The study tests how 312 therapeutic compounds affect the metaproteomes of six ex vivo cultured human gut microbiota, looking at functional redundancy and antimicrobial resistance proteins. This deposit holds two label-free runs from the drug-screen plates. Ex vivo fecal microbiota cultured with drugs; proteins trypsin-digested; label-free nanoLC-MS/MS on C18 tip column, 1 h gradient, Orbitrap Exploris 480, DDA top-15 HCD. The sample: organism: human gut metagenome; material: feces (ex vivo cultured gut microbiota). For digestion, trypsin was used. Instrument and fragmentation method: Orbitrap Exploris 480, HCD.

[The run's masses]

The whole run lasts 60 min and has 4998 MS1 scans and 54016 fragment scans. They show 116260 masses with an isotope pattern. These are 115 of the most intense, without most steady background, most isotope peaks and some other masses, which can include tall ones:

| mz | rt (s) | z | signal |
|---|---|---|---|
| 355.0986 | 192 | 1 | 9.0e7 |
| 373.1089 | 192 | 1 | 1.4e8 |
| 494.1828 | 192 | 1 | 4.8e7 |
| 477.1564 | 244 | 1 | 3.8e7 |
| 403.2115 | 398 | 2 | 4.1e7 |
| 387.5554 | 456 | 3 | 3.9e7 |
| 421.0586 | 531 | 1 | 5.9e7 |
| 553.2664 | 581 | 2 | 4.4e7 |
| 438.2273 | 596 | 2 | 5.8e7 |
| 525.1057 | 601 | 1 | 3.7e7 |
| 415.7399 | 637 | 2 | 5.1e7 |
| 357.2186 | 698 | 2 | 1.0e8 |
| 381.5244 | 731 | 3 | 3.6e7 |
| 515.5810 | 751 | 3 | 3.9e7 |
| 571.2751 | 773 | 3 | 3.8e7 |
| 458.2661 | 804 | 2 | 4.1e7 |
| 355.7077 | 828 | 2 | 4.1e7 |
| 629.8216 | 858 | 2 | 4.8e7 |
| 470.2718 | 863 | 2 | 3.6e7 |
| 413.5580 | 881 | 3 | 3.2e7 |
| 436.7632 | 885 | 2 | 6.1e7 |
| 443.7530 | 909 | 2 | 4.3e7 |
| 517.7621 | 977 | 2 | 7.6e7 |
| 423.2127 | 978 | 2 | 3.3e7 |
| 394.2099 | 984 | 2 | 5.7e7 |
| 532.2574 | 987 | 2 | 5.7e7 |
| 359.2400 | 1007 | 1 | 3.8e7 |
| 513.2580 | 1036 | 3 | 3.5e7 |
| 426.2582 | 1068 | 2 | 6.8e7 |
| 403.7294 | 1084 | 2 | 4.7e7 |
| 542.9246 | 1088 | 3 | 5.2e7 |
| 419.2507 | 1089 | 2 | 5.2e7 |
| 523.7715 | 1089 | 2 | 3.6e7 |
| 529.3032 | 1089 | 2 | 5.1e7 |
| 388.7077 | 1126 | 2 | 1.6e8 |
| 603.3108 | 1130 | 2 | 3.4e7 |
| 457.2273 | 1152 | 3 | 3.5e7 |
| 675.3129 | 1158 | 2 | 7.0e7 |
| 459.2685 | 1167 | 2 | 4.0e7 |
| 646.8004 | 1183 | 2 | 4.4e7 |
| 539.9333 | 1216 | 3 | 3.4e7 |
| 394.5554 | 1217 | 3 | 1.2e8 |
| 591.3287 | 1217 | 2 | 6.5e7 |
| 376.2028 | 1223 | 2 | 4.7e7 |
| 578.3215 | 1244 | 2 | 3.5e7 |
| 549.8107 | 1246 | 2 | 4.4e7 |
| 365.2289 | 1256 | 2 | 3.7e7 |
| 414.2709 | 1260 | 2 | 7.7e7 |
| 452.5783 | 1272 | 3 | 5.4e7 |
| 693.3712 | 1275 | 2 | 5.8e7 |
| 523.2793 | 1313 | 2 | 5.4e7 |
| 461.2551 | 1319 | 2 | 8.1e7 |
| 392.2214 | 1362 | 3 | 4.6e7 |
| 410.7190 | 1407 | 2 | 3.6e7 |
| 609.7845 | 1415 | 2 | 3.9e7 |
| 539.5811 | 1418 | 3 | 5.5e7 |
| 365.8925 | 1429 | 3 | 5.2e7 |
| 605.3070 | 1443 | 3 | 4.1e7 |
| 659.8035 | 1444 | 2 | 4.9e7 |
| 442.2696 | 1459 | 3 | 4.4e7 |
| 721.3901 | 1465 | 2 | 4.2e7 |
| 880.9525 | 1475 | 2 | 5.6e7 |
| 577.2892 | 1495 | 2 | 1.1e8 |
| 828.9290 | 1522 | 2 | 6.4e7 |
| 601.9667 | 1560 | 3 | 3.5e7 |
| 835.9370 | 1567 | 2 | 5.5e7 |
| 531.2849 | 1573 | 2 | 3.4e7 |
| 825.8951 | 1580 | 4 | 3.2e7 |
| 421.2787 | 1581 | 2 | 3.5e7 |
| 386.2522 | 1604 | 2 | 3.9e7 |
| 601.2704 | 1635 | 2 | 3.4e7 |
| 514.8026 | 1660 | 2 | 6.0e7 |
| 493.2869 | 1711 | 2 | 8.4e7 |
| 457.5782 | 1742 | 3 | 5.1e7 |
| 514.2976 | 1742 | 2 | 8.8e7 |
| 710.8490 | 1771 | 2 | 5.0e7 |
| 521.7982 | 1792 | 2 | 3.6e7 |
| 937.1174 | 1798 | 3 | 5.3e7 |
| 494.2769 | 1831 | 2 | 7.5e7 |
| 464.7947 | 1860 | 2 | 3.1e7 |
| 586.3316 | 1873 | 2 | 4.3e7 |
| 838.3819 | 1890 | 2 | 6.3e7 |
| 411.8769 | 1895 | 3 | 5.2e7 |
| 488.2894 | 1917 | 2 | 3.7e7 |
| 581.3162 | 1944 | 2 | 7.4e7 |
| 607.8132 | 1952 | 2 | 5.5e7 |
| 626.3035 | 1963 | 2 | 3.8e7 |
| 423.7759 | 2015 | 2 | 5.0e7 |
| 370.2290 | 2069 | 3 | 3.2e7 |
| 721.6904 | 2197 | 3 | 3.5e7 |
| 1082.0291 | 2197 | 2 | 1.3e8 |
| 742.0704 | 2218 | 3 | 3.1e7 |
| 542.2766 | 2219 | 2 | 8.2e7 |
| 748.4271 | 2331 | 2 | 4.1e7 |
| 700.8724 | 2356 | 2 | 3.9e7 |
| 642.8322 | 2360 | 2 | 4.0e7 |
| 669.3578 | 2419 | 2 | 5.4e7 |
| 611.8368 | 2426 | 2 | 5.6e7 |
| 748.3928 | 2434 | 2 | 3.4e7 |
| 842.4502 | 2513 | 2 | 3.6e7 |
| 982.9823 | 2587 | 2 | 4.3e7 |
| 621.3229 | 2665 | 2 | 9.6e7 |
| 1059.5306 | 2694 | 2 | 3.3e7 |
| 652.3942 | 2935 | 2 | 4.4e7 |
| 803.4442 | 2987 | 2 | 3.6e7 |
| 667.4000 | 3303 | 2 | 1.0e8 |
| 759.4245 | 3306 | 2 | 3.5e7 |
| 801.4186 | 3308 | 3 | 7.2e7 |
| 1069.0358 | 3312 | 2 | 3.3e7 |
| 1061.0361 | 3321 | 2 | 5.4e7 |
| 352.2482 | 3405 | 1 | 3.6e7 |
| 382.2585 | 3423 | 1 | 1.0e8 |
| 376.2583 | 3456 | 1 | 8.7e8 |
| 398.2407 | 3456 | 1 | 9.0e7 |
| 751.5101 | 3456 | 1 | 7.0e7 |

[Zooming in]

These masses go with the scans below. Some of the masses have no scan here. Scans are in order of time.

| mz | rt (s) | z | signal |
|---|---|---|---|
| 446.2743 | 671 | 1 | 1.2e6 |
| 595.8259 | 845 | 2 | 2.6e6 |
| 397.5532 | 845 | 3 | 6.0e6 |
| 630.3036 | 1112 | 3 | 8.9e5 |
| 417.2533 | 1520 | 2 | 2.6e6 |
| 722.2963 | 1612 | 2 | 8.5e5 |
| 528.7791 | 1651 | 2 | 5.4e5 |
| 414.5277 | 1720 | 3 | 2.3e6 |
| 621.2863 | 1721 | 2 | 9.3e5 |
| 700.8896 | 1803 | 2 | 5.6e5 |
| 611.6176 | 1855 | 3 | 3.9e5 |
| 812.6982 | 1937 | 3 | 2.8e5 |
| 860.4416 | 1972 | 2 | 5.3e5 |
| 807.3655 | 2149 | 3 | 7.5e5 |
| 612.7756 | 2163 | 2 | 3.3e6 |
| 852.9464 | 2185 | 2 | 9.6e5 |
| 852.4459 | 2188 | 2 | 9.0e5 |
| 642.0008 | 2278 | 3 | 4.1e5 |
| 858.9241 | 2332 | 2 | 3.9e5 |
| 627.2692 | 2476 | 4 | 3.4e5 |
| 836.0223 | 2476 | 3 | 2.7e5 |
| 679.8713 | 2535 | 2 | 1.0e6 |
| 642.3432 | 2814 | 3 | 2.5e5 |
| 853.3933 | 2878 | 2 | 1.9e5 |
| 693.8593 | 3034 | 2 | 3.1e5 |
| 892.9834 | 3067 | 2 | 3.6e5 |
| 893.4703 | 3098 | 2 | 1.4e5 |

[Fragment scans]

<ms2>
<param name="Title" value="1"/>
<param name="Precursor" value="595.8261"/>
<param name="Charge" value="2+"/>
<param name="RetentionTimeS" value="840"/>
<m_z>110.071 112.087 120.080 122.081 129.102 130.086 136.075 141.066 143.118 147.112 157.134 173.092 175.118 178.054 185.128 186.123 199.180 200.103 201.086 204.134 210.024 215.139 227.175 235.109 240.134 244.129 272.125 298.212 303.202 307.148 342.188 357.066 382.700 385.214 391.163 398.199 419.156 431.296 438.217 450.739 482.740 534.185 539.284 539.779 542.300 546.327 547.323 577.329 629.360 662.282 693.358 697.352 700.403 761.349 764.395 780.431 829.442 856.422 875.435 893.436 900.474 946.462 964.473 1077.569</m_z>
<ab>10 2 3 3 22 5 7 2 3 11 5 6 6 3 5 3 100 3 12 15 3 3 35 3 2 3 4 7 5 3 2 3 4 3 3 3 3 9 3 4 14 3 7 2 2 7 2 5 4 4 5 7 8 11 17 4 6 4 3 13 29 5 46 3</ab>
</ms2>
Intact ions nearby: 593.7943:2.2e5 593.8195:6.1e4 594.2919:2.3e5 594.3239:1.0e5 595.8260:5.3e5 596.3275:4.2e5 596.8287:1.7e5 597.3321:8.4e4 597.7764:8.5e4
Fragment annotation:
129.102  y1-H2O
130.086  y1-NH3
147.112  y1
157.134  int. IA-CO
173.092  int. AE-CO
185.128  int. IA
186.123  y2-H2O
199.180  a2
201.086  int. AE
204.134  y2
227.175  b2
244.129  int. DK
272.125  int. AEA
298.212  b3
303.202  y3
382.700  y7++
391.163  int. M[+15.9949]DK
419.156  int. AEAM[+15.9949]
431.296  y4
438.217  y8-H2O++
450.739  y9-CH4SO++
482.740  y9++
539.284  y10++
546.327  y5
629.360  y6-CH4SO
693.358  y6
764.395  y7
829.442  y8-CH4SO
875.435  y8-H2O
893.436  y8
900.474  y9-CH4SO
946.462  y9-H2O
964.473  y9
1077.569  y10
Matches:
1) LIAEAM[+15.9949]DKVGK, probability 0.99

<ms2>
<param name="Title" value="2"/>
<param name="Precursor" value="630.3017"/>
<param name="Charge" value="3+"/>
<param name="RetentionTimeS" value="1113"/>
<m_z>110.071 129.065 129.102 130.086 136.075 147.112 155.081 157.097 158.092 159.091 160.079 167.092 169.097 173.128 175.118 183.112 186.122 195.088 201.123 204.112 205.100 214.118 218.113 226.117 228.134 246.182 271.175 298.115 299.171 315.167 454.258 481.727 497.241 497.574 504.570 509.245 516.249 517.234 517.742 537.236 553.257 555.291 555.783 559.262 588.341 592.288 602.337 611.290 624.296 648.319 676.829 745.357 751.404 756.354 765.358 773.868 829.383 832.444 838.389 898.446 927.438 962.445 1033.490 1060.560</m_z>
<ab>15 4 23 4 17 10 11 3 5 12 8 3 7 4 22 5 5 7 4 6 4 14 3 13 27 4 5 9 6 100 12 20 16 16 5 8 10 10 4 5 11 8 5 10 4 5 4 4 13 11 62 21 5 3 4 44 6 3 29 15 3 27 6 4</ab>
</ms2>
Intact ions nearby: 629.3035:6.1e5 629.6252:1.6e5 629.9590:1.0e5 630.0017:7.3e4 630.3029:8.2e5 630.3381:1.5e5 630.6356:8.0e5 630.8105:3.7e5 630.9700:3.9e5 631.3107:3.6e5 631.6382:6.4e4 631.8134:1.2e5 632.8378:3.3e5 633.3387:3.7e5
Fragment annotation:
110.071  imm. H
136.075  imm. Y
158.092  y1-NH3
175.118  y1
186.122  a3
214.118  b3
454.258  y8++
509.245  a6
537.236  b6
555.291  y10++
559.262  y16+++
588.341  y6
592.288  y17+++
611.290  y11-NH3++
624.296  precursor-H2O+++
648.319  y12++
676.829  y13++
745.357  y14++
751.404  y7
765.358  y15-NH3++
773.868  y15++
829.383  y16-H2O++
838.389  y16++
Matches:
1) GGVEGHGGESDRYASLAAR, probability 0.99

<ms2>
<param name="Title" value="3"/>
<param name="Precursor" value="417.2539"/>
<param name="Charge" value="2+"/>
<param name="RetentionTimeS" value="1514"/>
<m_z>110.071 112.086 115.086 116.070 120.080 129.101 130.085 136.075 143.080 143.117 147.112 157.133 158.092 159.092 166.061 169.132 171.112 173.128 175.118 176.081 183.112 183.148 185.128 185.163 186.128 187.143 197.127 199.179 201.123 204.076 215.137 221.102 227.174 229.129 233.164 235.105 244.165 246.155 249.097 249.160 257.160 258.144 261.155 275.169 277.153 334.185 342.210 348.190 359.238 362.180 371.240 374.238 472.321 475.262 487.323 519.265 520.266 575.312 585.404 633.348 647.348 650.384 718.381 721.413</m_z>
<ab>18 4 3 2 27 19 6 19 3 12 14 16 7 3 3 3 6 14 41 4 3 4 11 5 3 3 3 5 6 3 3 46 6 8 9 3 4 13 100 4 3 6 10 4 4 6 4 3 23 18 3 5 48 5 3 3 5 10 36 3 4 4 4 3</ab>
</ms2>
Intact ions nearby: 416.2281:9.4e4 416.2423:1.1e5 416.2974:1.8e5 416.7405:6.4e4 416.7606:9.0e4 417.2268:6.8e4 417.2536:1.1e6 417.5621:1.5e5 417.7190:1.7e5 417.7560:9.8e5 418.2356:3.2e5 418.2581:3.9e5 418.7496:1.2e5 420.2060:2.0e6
Fragment annotation:
110.071  imm. H
112.086  imm. R-NH3
157.133  int. LA-CO
158.092  y1-NH3
175.118  y1
185.128  int. LA
199.179  int. LL-CO
221.102  a2
227.174  int. LL
229.129  y2-NH3
246.155  y2
249.097  b2
334.185  a3
342.210  y3-NH3
359.238  y3
362.180  b3
472.321  y4
475.262  b4
585.404  y5
Matches:
1) [-17.0265]-QHLLLAR, probability 0.50
2) [-17.0265]-QHILLAR, probability 0.50
Mass alone cannot separate the I and L versions.

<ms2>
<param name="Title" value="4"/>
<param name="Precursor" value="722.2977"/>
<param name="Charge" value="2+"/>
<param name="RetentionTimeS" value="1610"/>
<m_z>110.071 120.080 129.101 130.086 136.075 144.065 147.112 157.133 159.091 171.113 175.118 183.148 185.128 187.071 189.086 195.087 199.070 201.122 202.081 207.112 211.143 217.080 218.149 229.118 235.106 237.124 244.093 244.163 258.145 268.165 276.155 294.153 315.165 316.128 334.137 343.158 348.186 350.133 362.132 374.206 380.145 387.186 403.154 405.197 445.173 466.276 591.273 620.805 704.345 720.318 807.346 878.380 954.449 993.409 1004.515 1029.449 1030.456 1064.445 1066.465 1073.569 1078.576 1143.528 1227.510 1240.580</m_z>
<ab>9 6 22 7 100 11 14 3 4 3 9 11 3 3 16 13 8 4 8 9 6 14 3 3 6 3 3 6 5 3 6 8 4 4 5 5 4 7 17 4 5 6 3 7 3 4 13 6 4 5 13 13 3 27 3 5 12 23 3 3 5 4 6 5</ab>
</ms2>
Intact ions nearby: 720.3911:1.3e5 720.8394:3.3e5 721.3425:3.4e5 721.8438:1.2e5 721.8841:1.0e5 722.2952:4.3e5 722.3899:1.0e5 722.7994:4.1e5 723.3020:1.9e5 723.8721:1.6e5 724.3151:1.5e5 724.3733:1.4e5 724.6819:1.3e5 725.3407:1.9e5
Fragment annotation:
129.101  y1-H2O
130.086  y1-NH3
136.075  imm. Y
147.112  y1
159.091  imm. W
187.071  int. AD
189.086  a2
199.070  b2-H2O
207.112  int. YA-CO
217.080  b2
235.106  int. YA
258.145  y2-H2O
276.155  y2
316.128  int. EW
350.133  int. YAD
362.132  b3-H2O
380.145  b3
387.186  y3-H2O
405.197  y3
591.273  y4
720.318  y5
807.346  y6
878.380  y7
993.409  y8
1064.445  y9
1227.510  y10
Matches:
1) DTYADASEWEEK, probability 0.99

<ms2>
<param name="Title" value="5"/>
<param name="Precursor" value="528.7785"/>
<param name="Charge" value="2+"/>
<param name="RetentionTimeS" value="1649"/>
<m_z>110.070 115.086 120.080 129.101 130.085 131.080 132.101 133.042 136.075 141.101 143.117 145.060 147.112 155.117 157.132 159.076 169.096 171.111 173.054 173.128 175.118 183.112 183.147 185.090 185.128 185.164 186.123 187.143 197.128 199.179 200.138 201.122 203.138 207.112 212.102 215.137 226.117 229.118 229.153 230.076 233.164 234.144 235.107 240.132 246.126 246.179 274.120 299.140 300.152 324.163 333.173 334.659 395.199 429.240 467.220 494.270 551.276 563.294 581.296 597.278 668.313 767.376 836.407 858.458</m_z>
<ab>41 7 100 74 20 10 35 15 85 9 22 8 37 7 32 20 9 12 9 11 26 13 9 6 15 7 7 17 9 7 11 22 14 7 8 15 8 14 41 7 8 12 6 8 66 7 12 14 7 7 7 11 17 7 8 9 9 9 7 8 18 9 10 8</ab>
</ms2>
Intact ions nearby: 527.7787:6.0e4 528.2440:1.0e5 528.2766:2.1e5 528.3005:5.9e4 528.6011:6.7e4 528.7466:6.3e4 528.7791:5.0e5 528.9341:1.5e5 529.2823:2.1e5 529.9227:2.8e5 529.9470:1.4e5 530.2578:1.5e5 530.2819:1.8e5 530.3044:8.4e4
Fragment annotation:
110.070  imm. H
132.101  y1
133.042  a1
185.128  y2-H2O
203.138  y2
246.126  a2
274.120  b2
299.140  b5++
324.163  int. VSH
334.659  b6++
395.199  int. VSHA
597.278  b5
668.313  b6
767.376  b7
836.407  b8-H2O
Matches:
1) C[+57.0215]IVSHAVSAI, probability 0.75

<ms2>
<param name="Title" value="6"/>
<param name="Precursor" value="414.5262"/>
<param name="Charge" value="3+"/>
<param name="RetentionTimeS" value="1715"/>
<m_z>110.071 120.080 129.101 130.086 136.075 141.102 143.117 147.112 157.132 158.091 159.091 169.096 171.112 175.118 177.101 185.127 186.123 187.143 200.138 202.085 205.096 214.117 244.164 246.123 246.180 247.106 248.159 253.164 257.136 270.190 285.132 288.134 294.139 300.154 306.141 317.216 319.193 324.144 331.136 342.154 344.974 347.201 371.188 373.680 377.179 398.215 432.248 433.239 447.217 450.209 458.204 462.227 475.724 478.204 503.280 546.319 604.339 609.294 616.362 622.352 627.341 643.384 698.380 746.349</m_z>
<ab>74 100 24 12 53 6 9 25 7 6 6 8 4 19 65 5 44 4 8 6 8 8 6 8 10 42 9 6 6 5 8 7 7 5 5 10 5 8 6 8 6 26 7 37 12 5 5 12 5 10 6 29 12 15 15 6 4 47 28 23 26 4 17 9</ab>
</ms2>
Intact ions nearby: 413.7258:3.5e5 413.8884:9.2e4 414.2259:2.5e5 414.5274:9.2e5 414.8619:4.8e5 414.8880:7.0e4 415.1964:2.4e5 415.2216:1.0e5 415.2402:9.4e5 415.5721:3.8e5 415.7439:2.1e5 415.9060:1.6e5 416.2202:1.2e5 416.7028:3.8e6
Fragment annotation:
110.071  imm. H
120.080  imm. F
136.075  imm. Y
158.091  y1-NH3
175.118  y1
177.101  int. GF-CO
205.096  int. GF
257.136  int. FH-CO
285.132  int. FH
331.136  b3-H2O
342.154  int. GFH
347.201  y3
373.680  y6++
447.217  y7++
462.227  y4
475.724  y8++
478.204  b4-H2O
609.294  y5
746.349  y6
Matches:
1) QYGFHFDATR, probability 0.99

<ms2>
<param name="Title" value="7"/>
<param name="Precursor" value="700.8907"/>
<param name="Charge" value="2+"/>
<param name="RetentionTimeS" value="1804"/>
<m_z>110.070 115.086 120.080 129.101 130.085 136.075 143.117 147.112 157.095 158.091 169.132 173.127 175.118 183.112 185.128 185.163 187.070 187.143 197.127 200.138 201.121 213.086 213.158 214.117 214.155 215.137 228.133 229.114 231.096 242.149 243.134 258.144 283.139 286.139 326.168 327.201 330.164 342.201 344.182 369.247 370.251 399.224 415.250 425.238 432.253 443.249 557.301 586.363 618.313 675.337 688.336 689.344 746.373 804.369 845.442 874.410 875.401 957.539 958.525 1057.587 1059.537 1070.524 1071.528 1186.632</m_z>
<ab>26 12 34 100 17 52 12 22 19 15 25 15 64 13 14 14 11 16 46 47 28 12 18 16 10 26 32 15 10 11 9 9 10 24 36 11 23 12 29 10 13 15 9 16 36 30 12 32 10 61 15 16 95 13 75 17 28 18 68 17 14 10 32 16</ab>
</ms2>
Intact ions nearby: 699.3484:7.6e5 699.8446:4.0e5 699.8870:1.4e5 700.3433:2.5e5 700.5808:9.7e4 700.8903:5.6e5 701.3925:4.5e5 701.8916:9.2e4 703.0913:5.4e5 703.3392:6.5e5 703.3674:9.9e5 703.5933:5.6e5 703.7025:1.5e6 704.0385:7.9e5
Fragment annotation:
129.101  int. GV-CO
157.095  int. GV
158.091  y1-NH3
173.127  int. VT-CO
175.118  y1
183.112  int. VT-H2O
185.163  int. VL-CO
187.070  int. AD
187.143  a2
197.127  b2-H2O
201.121  int. VT
213.086  int. TE-H2O
213.158  int. VL
215.137  b2
228.133  int. VAG
229.114  int. EV
231.096  int. TE
258.144  int. GVT
326.168  b3-H2O
330.164  int. TEV
342.201  int. EVL
344.182  b3
415.250  a4
425.238  b4-H2O
432.253  y4
443.249  b4
618.313  y6
675.337  y7
746.373  y8
845.442  y9
958.525  y10
1057.587  y11
1186.632  y12
Matches:
1) LTEVLVAGADGVTR, probability 0.99

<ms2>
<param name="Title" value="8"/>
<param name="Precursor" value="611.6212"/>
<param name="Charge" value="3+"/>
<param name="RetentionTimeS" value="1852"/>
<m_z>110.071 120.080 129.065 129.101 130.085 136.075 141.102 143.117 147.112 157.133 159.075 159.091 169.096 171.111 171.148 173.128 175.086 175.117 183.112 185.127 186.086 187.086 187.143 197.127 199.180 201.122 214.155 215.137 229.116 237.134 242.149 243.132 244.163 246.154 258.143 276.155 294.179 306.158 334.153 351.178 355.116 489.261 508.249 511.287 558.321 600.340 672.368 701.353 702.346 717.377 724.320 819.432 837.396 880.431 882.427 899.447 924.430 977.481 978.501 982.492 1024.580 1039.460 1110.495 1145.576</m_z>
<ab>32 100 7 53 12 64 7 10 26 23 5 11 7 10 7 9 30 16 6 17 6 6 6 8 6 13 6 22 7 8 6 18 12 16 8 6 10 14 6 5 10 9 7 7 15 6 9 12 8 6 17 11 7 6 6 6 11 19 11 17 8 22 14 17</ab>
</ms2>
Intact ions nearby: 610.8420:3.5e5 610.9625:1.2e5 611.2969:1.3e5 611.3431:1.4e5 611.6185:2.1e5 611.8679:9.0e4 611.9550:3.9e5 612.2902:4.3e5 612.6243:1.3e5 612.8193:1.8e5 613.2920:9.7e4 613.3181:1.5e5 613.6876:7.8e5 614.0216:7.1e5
Fragment annotation:
110.071  imm. H
120.080  imm. F
129.101  y1-H2O
130.085  y1-NH3
136.075  imm. Y
147.112  y1
159.091  imm. W
258.143  y2-H2O
276.155  y2
306.158  a2
334.153  b2
355.116  int. C[+57.0215]GH
702.346  int. PYAEQL
717.377  y6
880.431  y7
977.481  y8
1145.576  y10
Matches:
1) FWC[+57.0215]GHPAPYAEQLEK, probability 0.99

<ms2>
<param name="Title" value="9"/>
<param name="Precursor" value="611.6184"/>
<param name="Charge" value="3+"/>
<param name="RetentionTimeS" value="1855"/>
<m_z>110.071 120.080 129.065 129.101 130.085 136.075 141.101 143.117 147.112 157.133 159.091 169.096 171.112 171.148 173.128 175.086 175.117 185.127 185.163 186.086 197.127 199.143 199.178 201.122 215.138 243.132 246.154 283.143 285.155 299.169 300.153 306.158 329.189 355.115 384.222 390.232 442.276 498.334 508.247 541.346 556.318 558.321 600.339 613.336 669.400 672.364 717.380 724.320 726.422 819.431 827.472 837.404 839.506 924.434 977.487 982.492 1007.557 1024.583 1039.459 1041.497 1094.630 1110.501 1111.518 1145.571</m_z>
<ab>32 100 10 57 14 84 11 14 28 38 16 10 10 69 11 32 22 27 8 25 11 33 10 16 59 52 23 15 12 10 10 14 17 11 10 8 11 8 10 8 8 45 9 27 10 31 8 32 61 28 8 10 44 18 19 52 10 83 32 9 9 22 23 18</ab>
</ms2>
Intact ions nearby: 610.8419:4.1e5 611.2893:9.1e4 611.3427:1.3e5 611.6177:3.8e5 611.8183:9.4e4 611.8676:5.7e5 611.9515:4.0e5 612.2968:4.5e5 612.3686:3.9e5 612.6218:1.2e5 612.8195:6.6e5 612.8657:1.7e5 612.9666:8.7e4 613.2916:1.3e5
The same precursor as scan 8 and at about the same time. Shared peaks include scan 8's y1, y6, y8 and y10.
Fragment annotation:
110.071  imm. H
120.080  imm. F
129.101  y1-H2O
130.085  y1-NH3
136.075  imm. Y
147.112  y1
159.091  imm. W
306.158  a2
717.380  y6
977.487  y8
1145.571  y10
Matches:
1) FWC[+57.0215]GHPAPYAEQLEK, probability 0.90
Another precursor seems to contribute: VVGQLGQVLGPR [z=2] - y1 175.117, b2 199.143, b4 384.222, y4 442.276, y5 541.346, y6 669.400, y7 726.422, y8 839.506, y10 1024.583

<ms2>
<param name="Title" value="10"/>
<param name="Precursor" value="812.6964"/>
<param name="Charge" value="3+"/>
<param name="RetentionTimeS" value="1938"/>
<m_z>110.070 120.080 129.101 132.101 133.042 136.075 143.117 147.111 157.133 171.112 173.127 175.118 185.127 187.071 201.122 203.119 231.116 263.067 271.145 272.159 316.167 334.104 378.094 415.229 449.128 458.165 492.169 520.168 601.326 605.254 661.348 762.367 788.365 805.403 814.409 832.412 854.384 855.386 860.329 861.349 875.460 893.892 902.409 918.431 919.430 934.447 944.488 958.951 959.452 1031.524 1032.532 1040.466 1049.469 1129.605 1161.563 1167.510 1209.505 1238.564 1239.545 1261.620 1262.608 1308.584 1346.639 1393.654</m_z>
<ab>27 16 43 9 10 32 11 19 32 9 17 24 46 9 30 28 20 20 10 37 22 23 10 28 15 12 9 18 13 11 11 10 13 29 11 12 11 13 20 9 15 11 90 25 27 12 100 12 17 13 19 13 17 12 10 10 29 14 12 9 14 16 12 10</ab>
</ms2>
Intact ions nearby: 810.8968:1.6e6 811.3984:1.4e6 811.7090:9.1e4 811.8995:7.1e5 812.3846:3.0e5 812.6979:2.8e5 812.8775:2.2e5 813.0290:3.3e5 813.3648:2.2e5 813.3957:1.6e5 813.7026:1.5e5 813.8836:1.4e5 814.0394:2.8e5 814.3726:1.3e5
Fragment annotation:
133.042  imm. C(cam)
175.118  y1
187.071  b2
272.159  int. TVA
334.104  b3
378.094  int. DM[+15.9949]D
449.128  b4
458.165  int. PMND
492.169  a5
520.168  b5
788.365  y15++
861.349  b8
893.892  y17-NH3++
902.409  y17++
944.488  y9
958.951  y18++
959.452  y18++ isotope
1129.605  y11
Matches:
1) ADM[+15.9949]DALPMNDGC[+57.0215]GKPWASTVAGR, probability 0.90
Another precursor seems to contribute: AIMVC[+57.0215]DEPSTMELK [z=2] - y1 147.111, b2 185.127, b3 316.167, y7 805.403, y8 934.447, y9 1049.469, y10 1209.505

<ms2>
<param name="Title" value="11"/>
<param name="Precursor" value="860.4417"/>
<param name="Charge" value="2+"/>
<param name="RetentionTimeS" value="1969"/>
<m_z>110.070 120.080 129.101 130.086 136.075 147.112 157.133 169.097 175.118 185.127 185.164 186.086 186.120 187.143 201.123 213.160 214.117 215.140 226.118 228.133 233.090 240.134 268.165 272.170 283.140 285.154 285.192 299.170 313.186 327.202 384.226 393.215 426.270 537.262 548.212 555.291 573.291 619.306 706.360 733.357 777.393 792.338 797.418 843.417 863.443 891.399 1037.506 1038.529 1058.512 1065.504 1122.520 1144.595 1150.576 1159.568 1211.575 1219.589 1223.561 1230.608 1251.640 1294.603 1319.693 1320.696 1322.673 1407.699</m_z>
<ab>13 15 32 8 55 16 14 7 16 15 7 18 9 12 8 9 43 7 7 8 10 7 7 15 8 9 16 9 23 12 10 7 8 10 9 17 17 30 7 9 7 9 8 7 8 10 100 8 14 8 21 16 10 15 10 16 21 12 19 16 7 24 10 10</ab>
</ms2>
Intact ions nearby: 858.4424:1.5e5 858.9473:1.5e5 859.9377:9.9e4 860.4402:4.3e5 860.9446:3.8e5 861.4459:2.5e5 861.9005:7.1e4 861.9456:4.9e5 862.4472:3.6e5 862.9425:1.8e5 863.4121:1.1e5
Fragment annotation:
120.080  imm. F
129.101  y1-H2O
130.086  y1-NH3
147.112  y1
186.120  a3
214.117  b3
283.140  int. ANP
285.192  a4
313.186  b4
393.215  y3
426.270  b5
619.306  y5
733.357  y6
1065.504  y10
1122.520  y11
1159.568  y12-CH4SO
1223.561  y12
1230.608  y13-CH4SO
1294.603  y13
1407.699  y14
Matches:
1) GGVVLATGGFGANPEM[+15.9949]VK, probability 0.99

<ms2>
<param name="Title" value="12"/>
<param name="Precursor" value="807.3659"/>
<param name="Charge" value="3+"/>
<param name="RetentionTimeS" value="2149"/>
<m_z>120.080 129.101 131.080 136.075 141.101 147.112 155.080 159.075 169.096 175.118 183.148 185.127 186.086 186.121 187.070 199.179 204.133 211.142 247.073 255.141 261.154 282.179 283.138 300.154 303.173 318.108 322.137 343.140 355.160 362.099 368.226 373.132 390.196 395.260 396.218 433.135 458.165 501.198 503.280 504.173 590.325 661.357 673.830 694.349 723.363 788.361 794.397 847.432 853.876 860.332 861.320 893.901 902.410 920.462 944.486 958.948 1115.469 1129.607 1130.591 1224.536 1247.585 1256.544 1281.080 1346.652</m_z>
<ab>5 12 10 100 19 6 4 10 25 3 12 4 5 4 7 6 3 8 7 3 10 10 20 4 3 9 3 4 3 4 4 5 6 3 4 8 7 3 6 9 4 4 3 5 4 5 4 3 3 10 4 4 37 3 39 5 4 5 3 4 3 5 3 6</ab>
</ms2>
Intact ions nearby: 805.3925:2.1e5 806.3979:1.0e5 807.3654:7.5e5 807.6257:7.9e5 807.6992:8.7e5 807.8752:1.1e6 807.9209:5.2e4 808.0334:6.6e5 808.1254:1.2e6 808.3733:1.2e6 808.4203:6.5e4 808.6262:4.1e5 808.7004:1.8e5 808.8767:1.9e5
Relative to scan 10, this peptide measures about 15.99 Da lighter. Shared peaks include scan 10's b2, y1, y9, y11, y15++, y17++ and y18++. Shifted by that mass: that scan's b3 to 318.108, b4 to 433.135, b5 to 504.173.
Fragment annotation:
159.075  a2
175.118  y1
187.070  b2
282.179  int. ALP
300.154  int. DAL
303.173  y3
318.108  b3
343.140  int. PMN
362.099  int. DMD
433.135  b4
458.165  int. PMND
503.280  y5
504.173  b5
590.325  y6
661.357  y7
673.830  y13++
788.361  y15++
847.432  y8
853.876  y16++
893.901  y17-NH3++
902.410  y17++
944.486  y9
958.948  y18++
1129.607  y11
1346.652  y13
Matches:
1) ADMDALPMNDGC[+57.0215]GKPWASTVAGR, probability 0.99

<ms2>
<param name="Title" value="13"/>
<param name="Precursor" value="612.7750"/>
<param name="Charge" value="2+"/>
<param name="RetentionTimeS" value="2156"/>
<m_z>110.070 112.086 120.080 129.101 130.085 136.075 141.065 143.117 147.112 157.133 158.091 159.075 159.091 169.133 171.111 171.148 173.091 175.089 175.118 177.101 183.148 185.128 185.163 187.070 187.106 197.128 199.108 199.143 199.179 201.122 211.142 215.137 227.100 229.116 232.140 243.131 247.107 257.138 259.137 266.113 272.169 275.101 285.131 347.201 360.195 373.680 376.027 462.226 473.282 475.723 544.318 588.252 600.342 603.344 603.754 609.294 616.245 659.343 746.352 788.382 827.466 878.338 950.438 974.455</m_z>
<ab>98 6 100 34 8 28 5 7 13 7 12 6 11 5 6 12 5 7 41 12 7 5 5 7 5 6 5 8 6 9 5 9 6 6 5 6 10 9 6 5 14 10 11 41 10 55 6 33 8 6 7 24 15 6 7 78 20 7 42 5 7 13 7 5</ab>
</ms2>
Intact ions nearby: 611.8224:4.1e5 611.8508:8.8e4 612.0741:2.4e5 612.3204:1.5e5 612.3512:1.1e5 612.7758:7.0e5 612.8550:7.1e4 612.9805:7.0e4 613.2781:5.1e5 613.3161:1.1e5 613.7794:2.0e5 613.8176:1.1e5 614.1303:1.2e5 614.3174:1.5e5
Against scan 6, this peptide measures about 17.02 Da lighter. The peaks in common include scan 6's y1, y3, y4, y5, y6, y6++ and y8++.
Fragment annotation:
110.070  imm. H
112.086  imm. R-NH3
120.080  imm. F
136.075  imm. Y
158.091  y1-NH3
159.075  int. DA-CO
173.091  int. AT
175.118  y1
187.070  int. DA
247.107  a2
257.138  int. FH-CO
259.137  y2-NH3
275.101  b2
285.131  int. FH
347.201  y3
373.680  y6++
462.226  y4
475.723  y8++
588.252  a5
609.294  y5
616.245  b5
746.352  y6
878.338  b7
950.438  y8
Matches:
1) [-17.0265]-QYGFHFDATR, probability 0.99

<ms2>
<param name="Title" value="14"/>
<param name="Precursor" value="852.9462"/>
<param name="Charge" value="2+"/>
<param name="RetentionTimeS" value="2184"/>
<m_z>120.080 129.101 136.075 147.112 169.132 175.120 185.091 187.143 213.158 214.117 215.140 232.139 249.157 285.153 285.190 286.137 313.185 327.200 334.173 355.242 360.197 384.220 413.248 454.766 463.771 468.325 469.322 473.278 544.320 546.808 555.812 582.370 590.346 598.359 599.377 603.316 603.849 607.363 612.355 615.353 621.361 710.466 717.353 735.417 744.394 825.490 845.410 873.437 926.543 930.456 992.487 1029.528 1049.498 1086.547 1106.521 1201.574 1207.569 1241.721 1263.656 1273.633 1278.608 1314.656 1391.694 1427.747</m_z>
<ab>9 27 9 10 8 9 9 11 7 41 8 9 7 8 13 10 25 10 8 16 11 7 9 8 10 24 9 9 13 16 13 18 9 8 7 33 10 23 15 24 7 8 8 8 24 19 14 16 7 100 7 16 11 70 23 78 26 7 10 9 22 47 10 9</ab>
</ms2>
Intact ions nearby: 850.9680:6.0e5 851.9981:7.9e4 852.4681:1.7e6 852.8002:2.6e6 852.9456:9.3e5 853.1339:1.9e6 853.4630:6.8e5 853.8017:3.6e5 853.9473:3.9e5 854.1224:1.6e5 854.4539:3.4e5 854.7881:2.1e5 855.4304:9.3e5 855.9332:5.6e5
Fragment annotation:
120.080  imm. F
129.101  y1-H2O
147.112  y1
214.117  b3
285.190  a4
313.185  b4
360.197  y3-NH3
598.359  b7
603.316  y5
717.353  y6
845.410  y8
992.487  y9
1049.498  y10
1106.521  y11
1207.569  y12
1278.608  y13
1391.694  y14
Matches:
1) GGVVLATGGFGANPEMVK via the M+1 peak, probability 0.99

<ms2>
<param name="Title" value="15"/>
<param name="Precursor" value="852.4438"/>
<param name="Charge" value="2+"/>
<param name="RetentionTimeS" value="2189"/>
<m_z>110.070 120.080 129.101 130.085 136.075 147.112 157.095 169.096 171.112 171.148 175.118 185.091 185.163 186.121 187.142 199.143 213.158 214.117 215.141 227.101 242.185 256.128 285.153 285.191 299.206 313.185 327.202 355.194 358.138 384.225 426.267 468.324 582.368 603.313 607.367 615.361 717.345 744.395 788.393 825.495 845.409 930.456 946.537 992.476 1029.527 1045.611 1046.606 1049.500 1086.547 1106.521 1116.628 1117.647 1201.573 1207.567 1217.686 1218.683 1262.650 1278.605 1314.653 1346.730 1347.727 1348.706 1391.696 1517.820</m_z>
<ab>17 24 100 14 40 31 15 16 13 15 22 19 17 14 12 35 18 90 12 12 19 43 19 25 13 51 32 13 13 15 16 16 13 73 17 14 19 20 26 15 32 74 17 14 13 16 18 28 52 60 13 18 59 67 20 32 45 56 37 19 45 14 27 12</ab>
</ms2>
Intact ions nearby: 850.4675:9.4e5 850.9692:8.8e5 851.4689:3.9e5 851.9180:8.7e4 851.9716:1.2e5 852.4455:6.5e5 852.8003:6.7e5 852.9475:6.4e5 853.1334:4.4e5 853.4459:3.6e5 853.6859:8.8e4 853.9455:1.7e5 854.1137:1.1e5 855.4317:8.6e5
Compared with scan 11, this peptide measures about 16.00 Da lighter. Recurring here: that scan's b3, b4, b5 and y1. Moved by the same mass: scan 11's y5 to 603.313, y10 to 1049.500, y11 to 1106.521, y12 to 1207.567, y13 to 1278.605.
Fragment annotation:
120.080  imm. F
129.101  y1-H2O
130.085  y1-NH3
147.112  y1
186.121  a3
214.117  b3
285.191  a4
313.185  b4
358.138  int. PEM
426.267  b5
603.313  y5
788.393  y7
845.409  y8
992.476  y9
1049.500  y10
1106.521  y11
1207.567  y12
1278.605  y13
1391.696  y14
Matches:
1) GGVVLATGGFGANPEMVK, probability 0.99
Another precursor seems to contribute: RVVINKDTTTIIDGVGEEAAIQGR [z=3] - y1 175.118, b4 468.324, b5 582.368, y7 744.395, y9 930.456, y10 1029.527, y11 1086.547, y12 1201.573, y13 1314.653

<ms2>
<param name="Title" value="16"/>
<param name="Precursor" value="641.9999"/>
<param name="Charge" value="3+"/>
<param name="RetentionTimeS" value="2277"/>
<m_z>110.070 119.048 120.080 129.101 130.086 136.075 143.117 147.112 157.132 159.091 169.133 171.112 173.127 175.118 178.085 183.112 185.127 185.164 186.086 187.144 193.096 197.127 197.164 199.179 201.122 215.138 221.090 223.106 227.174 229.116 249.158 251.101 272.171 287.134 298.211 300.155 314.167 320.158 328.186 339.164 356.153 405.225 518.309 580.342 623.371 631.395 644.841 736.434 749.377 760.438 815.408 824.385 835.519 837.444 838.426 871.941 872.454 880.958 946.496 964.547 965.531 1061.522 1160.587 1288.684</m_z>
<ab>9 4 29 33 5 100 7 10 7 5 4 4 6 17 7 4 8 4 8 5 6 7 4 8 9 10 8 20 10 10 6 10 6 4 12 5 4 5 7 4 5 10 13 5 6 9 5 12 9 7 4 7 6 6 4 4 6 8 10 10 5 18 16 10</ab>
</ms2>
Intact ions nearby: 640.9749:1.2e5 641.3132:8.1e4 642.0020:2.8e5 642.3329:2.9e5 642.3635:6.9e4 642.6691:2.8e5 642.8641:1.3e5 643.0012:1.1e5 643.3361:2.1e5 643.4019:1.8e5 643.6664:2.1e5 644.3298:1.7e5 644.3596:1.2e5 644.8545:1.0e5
Fragment annotation:
136.075  imm. Y
173.127  int. TV-CO
175.118  y1
183.112  int. TV-H2O
186.086  int. GQ
199.179  int. LL-CO
201.122  int. TV
223.106  a2
227.174  int. LL
251.101  b2
287.134  int. GQT
405.225  y3
518.309  y4
631.395  y5
644.841  y11++
760.438  y6
837.444  y15++
872.454  y7-NH3
880.958  y16++
946.496  y8
1061.522  y9
1160.587  y10
1288.684  y11
Matches:
1) YSGQTVKVDGEELLVMR, probability 0.99

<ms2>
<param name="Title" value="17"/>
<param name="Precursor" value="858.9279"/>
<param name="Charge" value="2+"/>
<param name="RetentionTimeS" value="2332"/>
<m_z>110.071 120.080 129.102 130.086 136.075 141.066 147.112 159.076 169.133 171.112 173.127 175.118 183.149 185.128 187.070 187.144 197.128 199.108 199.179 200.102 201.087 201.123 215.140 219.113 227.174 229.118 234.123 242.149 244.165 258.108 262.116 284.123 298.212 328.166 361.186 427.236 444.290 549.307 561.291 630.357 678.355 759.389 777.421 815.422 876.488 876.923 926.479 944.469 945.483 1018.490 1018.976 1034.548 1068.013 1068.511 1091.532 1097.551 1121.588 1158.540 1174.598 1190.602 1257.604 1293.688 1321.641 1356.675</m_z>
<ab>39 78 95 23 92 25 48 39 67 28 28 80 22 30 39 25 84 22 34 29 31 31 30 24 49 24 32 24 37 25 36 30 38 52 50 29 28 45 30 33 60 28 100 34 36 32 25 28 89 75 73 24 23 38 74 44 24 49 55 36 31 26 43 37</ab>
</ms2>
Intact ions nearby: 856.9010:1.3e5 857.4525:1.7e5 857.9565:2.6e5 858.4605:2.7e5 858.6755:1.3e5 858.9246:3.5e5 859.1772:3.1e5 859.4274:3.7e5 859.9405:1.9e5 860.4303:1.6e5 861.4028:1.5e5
Fragment annotation:
120.080  imm. F
136.075  imm. Y
175.118  y1
234.123  a2
262.116  b2
361.186  b3
1158.540  y10
1257.604  y11
1356.675  y12
Matches:
1) NFVVVSDVYPTYSAR, probability 0.60

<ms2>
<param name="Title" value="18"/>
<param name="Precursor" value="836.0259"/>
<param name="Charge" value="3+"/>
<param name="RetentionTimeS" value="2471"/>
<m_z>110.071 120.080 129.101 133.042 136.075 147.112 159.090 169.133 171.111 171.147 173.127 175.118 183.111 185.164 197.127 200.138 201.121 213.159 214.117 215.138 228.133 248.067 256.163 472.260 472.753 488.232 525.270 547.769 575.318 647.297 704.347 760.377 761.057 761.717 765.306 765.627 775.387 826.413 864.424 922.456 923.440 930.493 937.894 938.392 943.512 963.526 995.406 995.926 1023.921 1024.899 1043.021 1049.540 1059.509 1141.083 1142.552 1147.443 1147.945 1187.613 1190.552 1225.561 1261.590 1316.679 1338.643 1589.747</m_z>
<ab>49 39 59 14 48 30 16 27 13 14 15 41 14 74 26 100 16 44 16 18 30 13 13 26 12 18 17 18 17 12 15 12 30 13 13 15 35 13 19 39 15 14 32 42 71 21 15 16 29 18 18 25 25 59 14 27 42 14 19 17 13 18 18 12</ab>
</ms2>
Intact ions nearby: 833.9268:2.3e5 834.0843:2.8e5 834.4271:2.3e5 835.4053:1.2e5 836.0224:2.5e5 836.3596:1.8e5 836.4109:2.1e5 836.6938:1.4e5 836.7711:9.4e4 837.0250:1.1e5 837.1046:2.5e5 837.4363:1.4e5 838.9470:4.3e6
Fragment annotation:
110.071  imm. H
120.080  imm. F
133.042  imm. C(cam)
175.118  y1
185.164  a2
213.159  b2
575.318  y5
704.347  y6
775.387  y7
922.456  y8
937.894  y17++
938.392  y17++ isotope
995.406  y18++
1023.921  y19++
1059.509  y9
1147.443  y21++
1147.945  y21++ isotope
1190.552  y10
1261.590  y11
Matches:
1) VLSC[+57.0215]GN[+0.9840]GGSHC[+57.0215]DAMHFAEELTGR, probability 0.90

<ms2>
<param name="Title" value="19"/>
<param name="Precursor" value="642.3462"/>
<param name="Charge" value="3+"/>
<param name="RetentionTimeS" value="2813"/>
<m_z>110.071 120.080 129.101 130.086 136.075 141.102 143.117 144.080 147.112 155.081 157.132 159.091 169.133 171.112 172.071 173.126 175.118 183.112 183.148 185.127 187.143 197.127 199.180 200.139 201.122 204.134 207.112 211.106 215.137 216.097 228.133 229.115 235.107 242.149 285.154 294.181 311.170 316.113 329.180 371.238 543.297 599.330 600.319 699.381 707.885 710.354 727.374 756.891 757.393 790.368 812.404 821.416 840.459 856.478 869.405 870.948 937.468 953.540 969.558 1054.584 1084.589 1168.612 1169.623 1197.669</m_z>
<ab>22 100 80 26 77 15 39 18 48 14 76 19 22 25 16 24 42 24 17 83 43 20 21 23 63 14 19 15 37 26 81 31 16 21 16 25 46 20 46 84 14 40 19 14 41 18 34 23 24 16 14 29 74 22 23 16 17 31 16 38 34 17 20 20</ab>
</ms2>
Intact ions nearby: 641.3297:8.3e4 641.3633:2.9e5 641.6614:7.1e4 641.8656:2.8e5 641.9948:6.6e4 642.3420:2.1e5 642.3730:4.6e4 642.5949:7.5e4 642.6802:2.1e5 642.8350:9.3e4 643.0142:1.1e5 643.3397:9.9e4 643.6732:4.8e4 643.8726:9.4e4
Fragment annotation:
157.132  a2
175.118  y1
185.127  b2
316.113  int. EDA
371.238  y3
599.330  y10++
699.381  y12++
756.891  y13++
757.393  y13++ isotope
812.404  y14-H2O++
821.416  y14++
856.478  y7
870.948  y15++
969.558  y8
1084.589  y9
1197.669  y10
Matches:
1) LAVEDAELDLEKIDPVR, probability 0.99
Another precursor seems to contribute: INTILQSAFFK [z=2] - y1 147.112, b2 228.133, y2 294.181, b3 329.180, y6 727.374, y7 840.459, y8 953.540, y9 1054.584

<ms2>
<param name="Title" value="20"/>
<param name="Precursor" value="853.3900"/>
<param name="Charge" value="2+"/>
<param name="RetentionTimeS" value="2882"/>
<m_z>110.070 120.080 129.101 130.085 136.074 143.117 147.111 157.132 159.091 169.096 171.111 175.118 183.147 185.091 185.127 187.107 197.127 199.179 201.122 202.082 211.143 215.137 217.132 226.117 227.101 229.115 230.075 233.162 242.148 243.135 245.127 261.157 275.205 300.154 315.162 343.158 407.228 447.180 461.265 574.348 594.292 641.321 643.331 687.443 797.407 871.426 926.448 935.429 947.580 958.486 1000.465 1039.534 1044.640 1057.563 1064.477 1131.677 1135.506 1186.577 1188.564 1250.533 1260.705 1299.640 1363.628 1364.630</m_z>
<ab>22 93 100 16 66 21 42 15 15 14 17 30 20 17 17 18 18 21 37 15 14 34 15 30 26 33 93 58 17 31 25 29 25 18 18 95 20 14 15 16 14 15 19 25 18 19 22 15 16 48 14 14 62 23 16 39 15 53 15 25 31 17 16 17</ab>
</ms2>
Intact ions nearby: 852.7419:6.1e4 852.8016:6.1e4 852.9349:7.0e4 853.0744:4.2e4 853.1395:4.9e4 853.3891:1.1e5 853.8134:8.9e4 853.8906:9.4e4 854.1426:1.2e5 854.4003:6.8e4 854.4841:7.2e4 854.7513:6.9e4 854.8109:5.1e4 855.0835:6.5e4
Fragment annotation: no ion series assigned
Matches: not identified

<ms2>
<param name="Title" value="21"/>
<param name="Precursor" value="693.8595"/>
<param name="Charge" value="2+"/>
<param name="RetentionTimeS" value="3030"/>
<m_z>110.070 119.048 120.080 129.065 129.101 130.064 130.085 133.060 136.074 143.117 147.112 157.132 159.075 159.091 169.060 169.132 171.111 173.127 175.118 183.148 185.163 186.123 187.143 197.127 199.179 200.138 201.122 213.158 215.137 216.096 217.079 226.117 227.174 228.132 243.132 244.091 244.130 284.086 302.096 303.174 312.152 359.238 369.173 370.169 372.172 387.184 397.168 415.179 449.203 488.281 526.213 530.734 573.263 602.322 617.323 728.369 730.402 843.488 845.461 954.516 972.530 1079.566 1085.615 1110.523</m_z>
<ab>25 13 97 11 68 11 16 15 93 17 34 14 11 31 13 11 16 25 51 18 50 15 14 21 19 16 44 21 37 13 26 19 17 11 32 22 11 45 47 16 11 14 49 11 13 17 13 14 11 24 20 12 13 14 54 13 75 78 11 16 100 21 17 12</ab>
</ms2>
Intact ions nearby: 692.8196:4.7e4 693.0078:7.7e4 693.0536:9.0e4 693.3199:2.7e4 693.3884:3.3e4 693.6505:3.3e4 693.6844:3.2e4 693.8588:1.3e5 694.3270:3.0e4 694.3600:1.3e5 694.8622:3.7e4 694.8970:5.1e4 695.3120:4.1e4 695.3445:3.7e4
Fragment annotation:
159.075  a2
169.060  b2-H2O
175.118  y1
284.086  b3-H2O
302.096  b3
359.238  y3
372.172  int. LEE
387.184  a4
397.168  b4-H2O
415.179  b4
488.281  y4
526.213  b5-H2O
617.323  y5
730.402  y6
843.488  y7
954.516  y8-H2O
972.530  y8
1085.615  y9
Matches:
1) EGDIELLEELAR, probability 0.99

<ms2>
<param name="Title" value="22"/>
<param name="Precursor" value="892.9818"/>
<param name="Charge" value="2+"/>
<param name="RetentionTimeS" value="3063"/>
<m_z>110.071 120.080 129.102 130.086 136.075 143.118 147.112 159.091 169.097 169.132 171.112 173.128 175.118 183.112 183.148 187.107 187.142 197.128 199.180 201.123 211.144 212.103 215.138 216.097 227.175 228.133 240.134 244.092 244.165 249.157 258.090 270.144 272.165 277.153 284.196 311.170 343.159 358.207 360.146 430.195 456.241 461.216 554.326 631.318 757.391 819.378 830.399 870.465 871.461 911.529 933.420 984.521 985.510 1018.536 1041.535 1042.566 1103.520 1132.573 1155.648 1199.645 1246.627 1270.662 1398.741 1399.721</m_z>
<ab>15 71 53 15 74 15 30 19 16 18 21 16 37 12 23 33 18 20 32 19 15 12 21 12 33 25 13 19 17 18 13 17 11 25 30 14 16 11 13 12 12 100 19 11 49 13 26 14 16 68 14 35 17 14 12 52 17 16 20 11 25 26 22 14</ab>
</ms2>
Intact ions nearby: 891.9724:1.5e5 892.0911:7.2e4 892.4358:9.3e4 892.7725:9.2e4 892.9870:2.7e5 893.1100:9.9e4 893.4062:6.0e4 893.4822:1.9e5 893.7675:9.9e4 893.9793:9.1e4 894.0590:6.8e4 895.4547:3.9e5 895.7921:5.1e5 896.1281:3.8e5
Fragment annotation:
129.102  y1-H2O
130.086  y1-NH3
147.112  y1
187.107  y2-NH3
199.180  a2
227.175  b2
228.133  int. GLG
284.196  b3
343.159  int. GLGD
461.216  y4
631.318  y6
819.378  y8
933.420  y9
1103.520  y11
Matches:
1) ILGLGDLGINGMGIPC[+57.0215]GK, probability 0.90

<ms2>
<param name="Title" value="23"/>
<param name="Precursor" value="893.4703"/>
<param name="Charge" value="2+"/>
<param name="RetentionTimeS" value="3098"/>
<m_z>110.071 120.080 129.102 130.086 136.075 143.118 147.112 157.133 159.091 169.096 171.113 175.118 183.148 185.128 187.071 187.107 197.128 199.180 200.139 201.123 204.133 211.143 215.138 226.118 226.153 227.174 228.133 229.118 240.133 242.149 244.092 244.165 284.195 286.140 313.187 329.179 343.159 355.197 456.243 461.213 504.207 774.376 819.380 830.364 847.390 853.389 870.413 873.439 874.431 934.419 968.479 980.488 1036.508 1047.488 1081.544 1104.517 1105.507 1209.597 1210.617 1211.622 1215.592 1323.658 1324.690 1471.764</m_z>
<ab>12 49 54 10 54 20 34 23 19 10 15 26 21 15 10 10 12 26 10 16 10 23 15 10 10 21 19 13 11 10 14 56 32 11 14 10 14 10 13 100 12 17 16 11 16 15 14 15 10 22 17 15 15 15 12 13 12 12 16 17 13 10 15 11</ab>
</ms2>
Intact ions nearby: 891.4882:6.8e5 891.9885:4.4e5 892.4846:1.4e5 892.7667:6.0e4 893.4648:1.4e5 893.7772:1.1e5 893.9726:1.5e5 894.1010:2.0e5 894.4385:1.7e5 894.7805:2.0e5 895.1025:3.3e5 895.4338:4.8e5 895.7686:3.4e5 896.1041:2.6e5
Compared with scan 22, the neutral mass is about 0.98 Da heavier. The peaks in common include scan 22's b2, b3, y1, y4 and y8. Moved by the same mass: scan 22's y11 to 1104.517.
Fragment annotation:
129.102  y1-H2O
130.086  y1-NH3
147.112  y1
187.107  y2-NH3
199.180  a2
204.133  y2
227.174  b2
228.133  int. GLG
284.195  b3
286.140  int. LGD
343.159  int. GLGD
461.213  y4
819.380  y8
1047.488  y10
1104.517  y11
Matches:
1) ILGLGDLGIN[+0.9840]GMGIPC[+57.0215]GK, probability 0.99

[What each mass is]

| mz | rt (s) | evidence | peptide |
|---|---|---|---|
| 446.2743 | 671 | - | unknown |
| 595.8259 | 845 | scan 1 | LIAEAM[+15.9949]DKVGK |
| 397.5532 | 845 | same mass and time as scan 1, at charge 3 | LIAEAM[+15.9949]DKVGK |
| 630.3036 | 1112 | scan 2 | GGVEGHGGESDRYASLAAR |
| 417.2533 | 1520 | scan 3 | [-17.0265]-QHLLLAR (I or L uncertain) |
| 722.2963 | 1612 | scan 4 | DTYADASEWEEK |
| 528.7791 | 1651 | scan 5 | C[+57.0215]IVSHAVSAI (uncertain) |
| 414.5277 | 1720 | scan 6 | QYGFHFDATR |
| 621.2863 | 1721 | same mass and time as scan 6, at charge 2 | QYGFHFDATR |
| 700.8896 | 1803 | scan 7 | LTEVLVAGADGVTR |
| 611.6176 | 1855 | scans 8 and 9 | FWC[+57.0215]GHPAPYAEQLEK |
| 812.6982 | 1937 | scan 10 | ADM[+15.9949]DALPMNDGC[+57.0215]GKPWASTVAGR |
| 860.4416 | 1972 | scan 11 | GGVVLATGGFGANPEM[+15.9949]VK |
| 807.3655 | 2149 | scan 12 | ADMDALPMNDGC[+57.0215]GKPWASTVAGR |
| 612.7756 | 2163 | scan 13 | [-17.0265]-QYGFHFDATR |
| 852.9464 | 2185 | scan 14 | GGVVLATGGFGANPEMVK via the M+1 peak |
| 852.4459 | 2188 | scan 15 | GGVVLATGGFGANPEMVK |
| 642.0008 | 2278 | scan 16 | YSGQTVKVDGEELLVMR |
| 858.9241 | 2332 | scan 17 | NFVVVSDVYPTYSAR (uncertain) |
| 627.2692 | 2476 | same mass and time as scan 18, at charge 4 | VLSC[+57.0215]GN[+0.9840]GGSHC[+57.0215]DAMHFAEELTGR |
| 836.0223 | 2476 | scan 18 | VLSC[+57.0215]GN[+0.9840]GGSHC[+57.0215]DAMHFAEELTGR |
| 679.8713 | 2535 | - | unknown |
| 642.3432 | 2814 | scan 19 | LAVEDAELDLEKIDPVR |
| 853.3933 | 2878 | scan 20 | unknown |
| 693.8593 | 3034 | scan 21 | EGDIELLEELAR |
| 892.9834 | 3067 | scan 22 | ILGLGDLGINGMGIPC[+57.0215]GK |
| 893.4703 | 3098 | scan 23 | ILGLGDLGIN[+0.9840]GMGIPC[+57.0215]GK |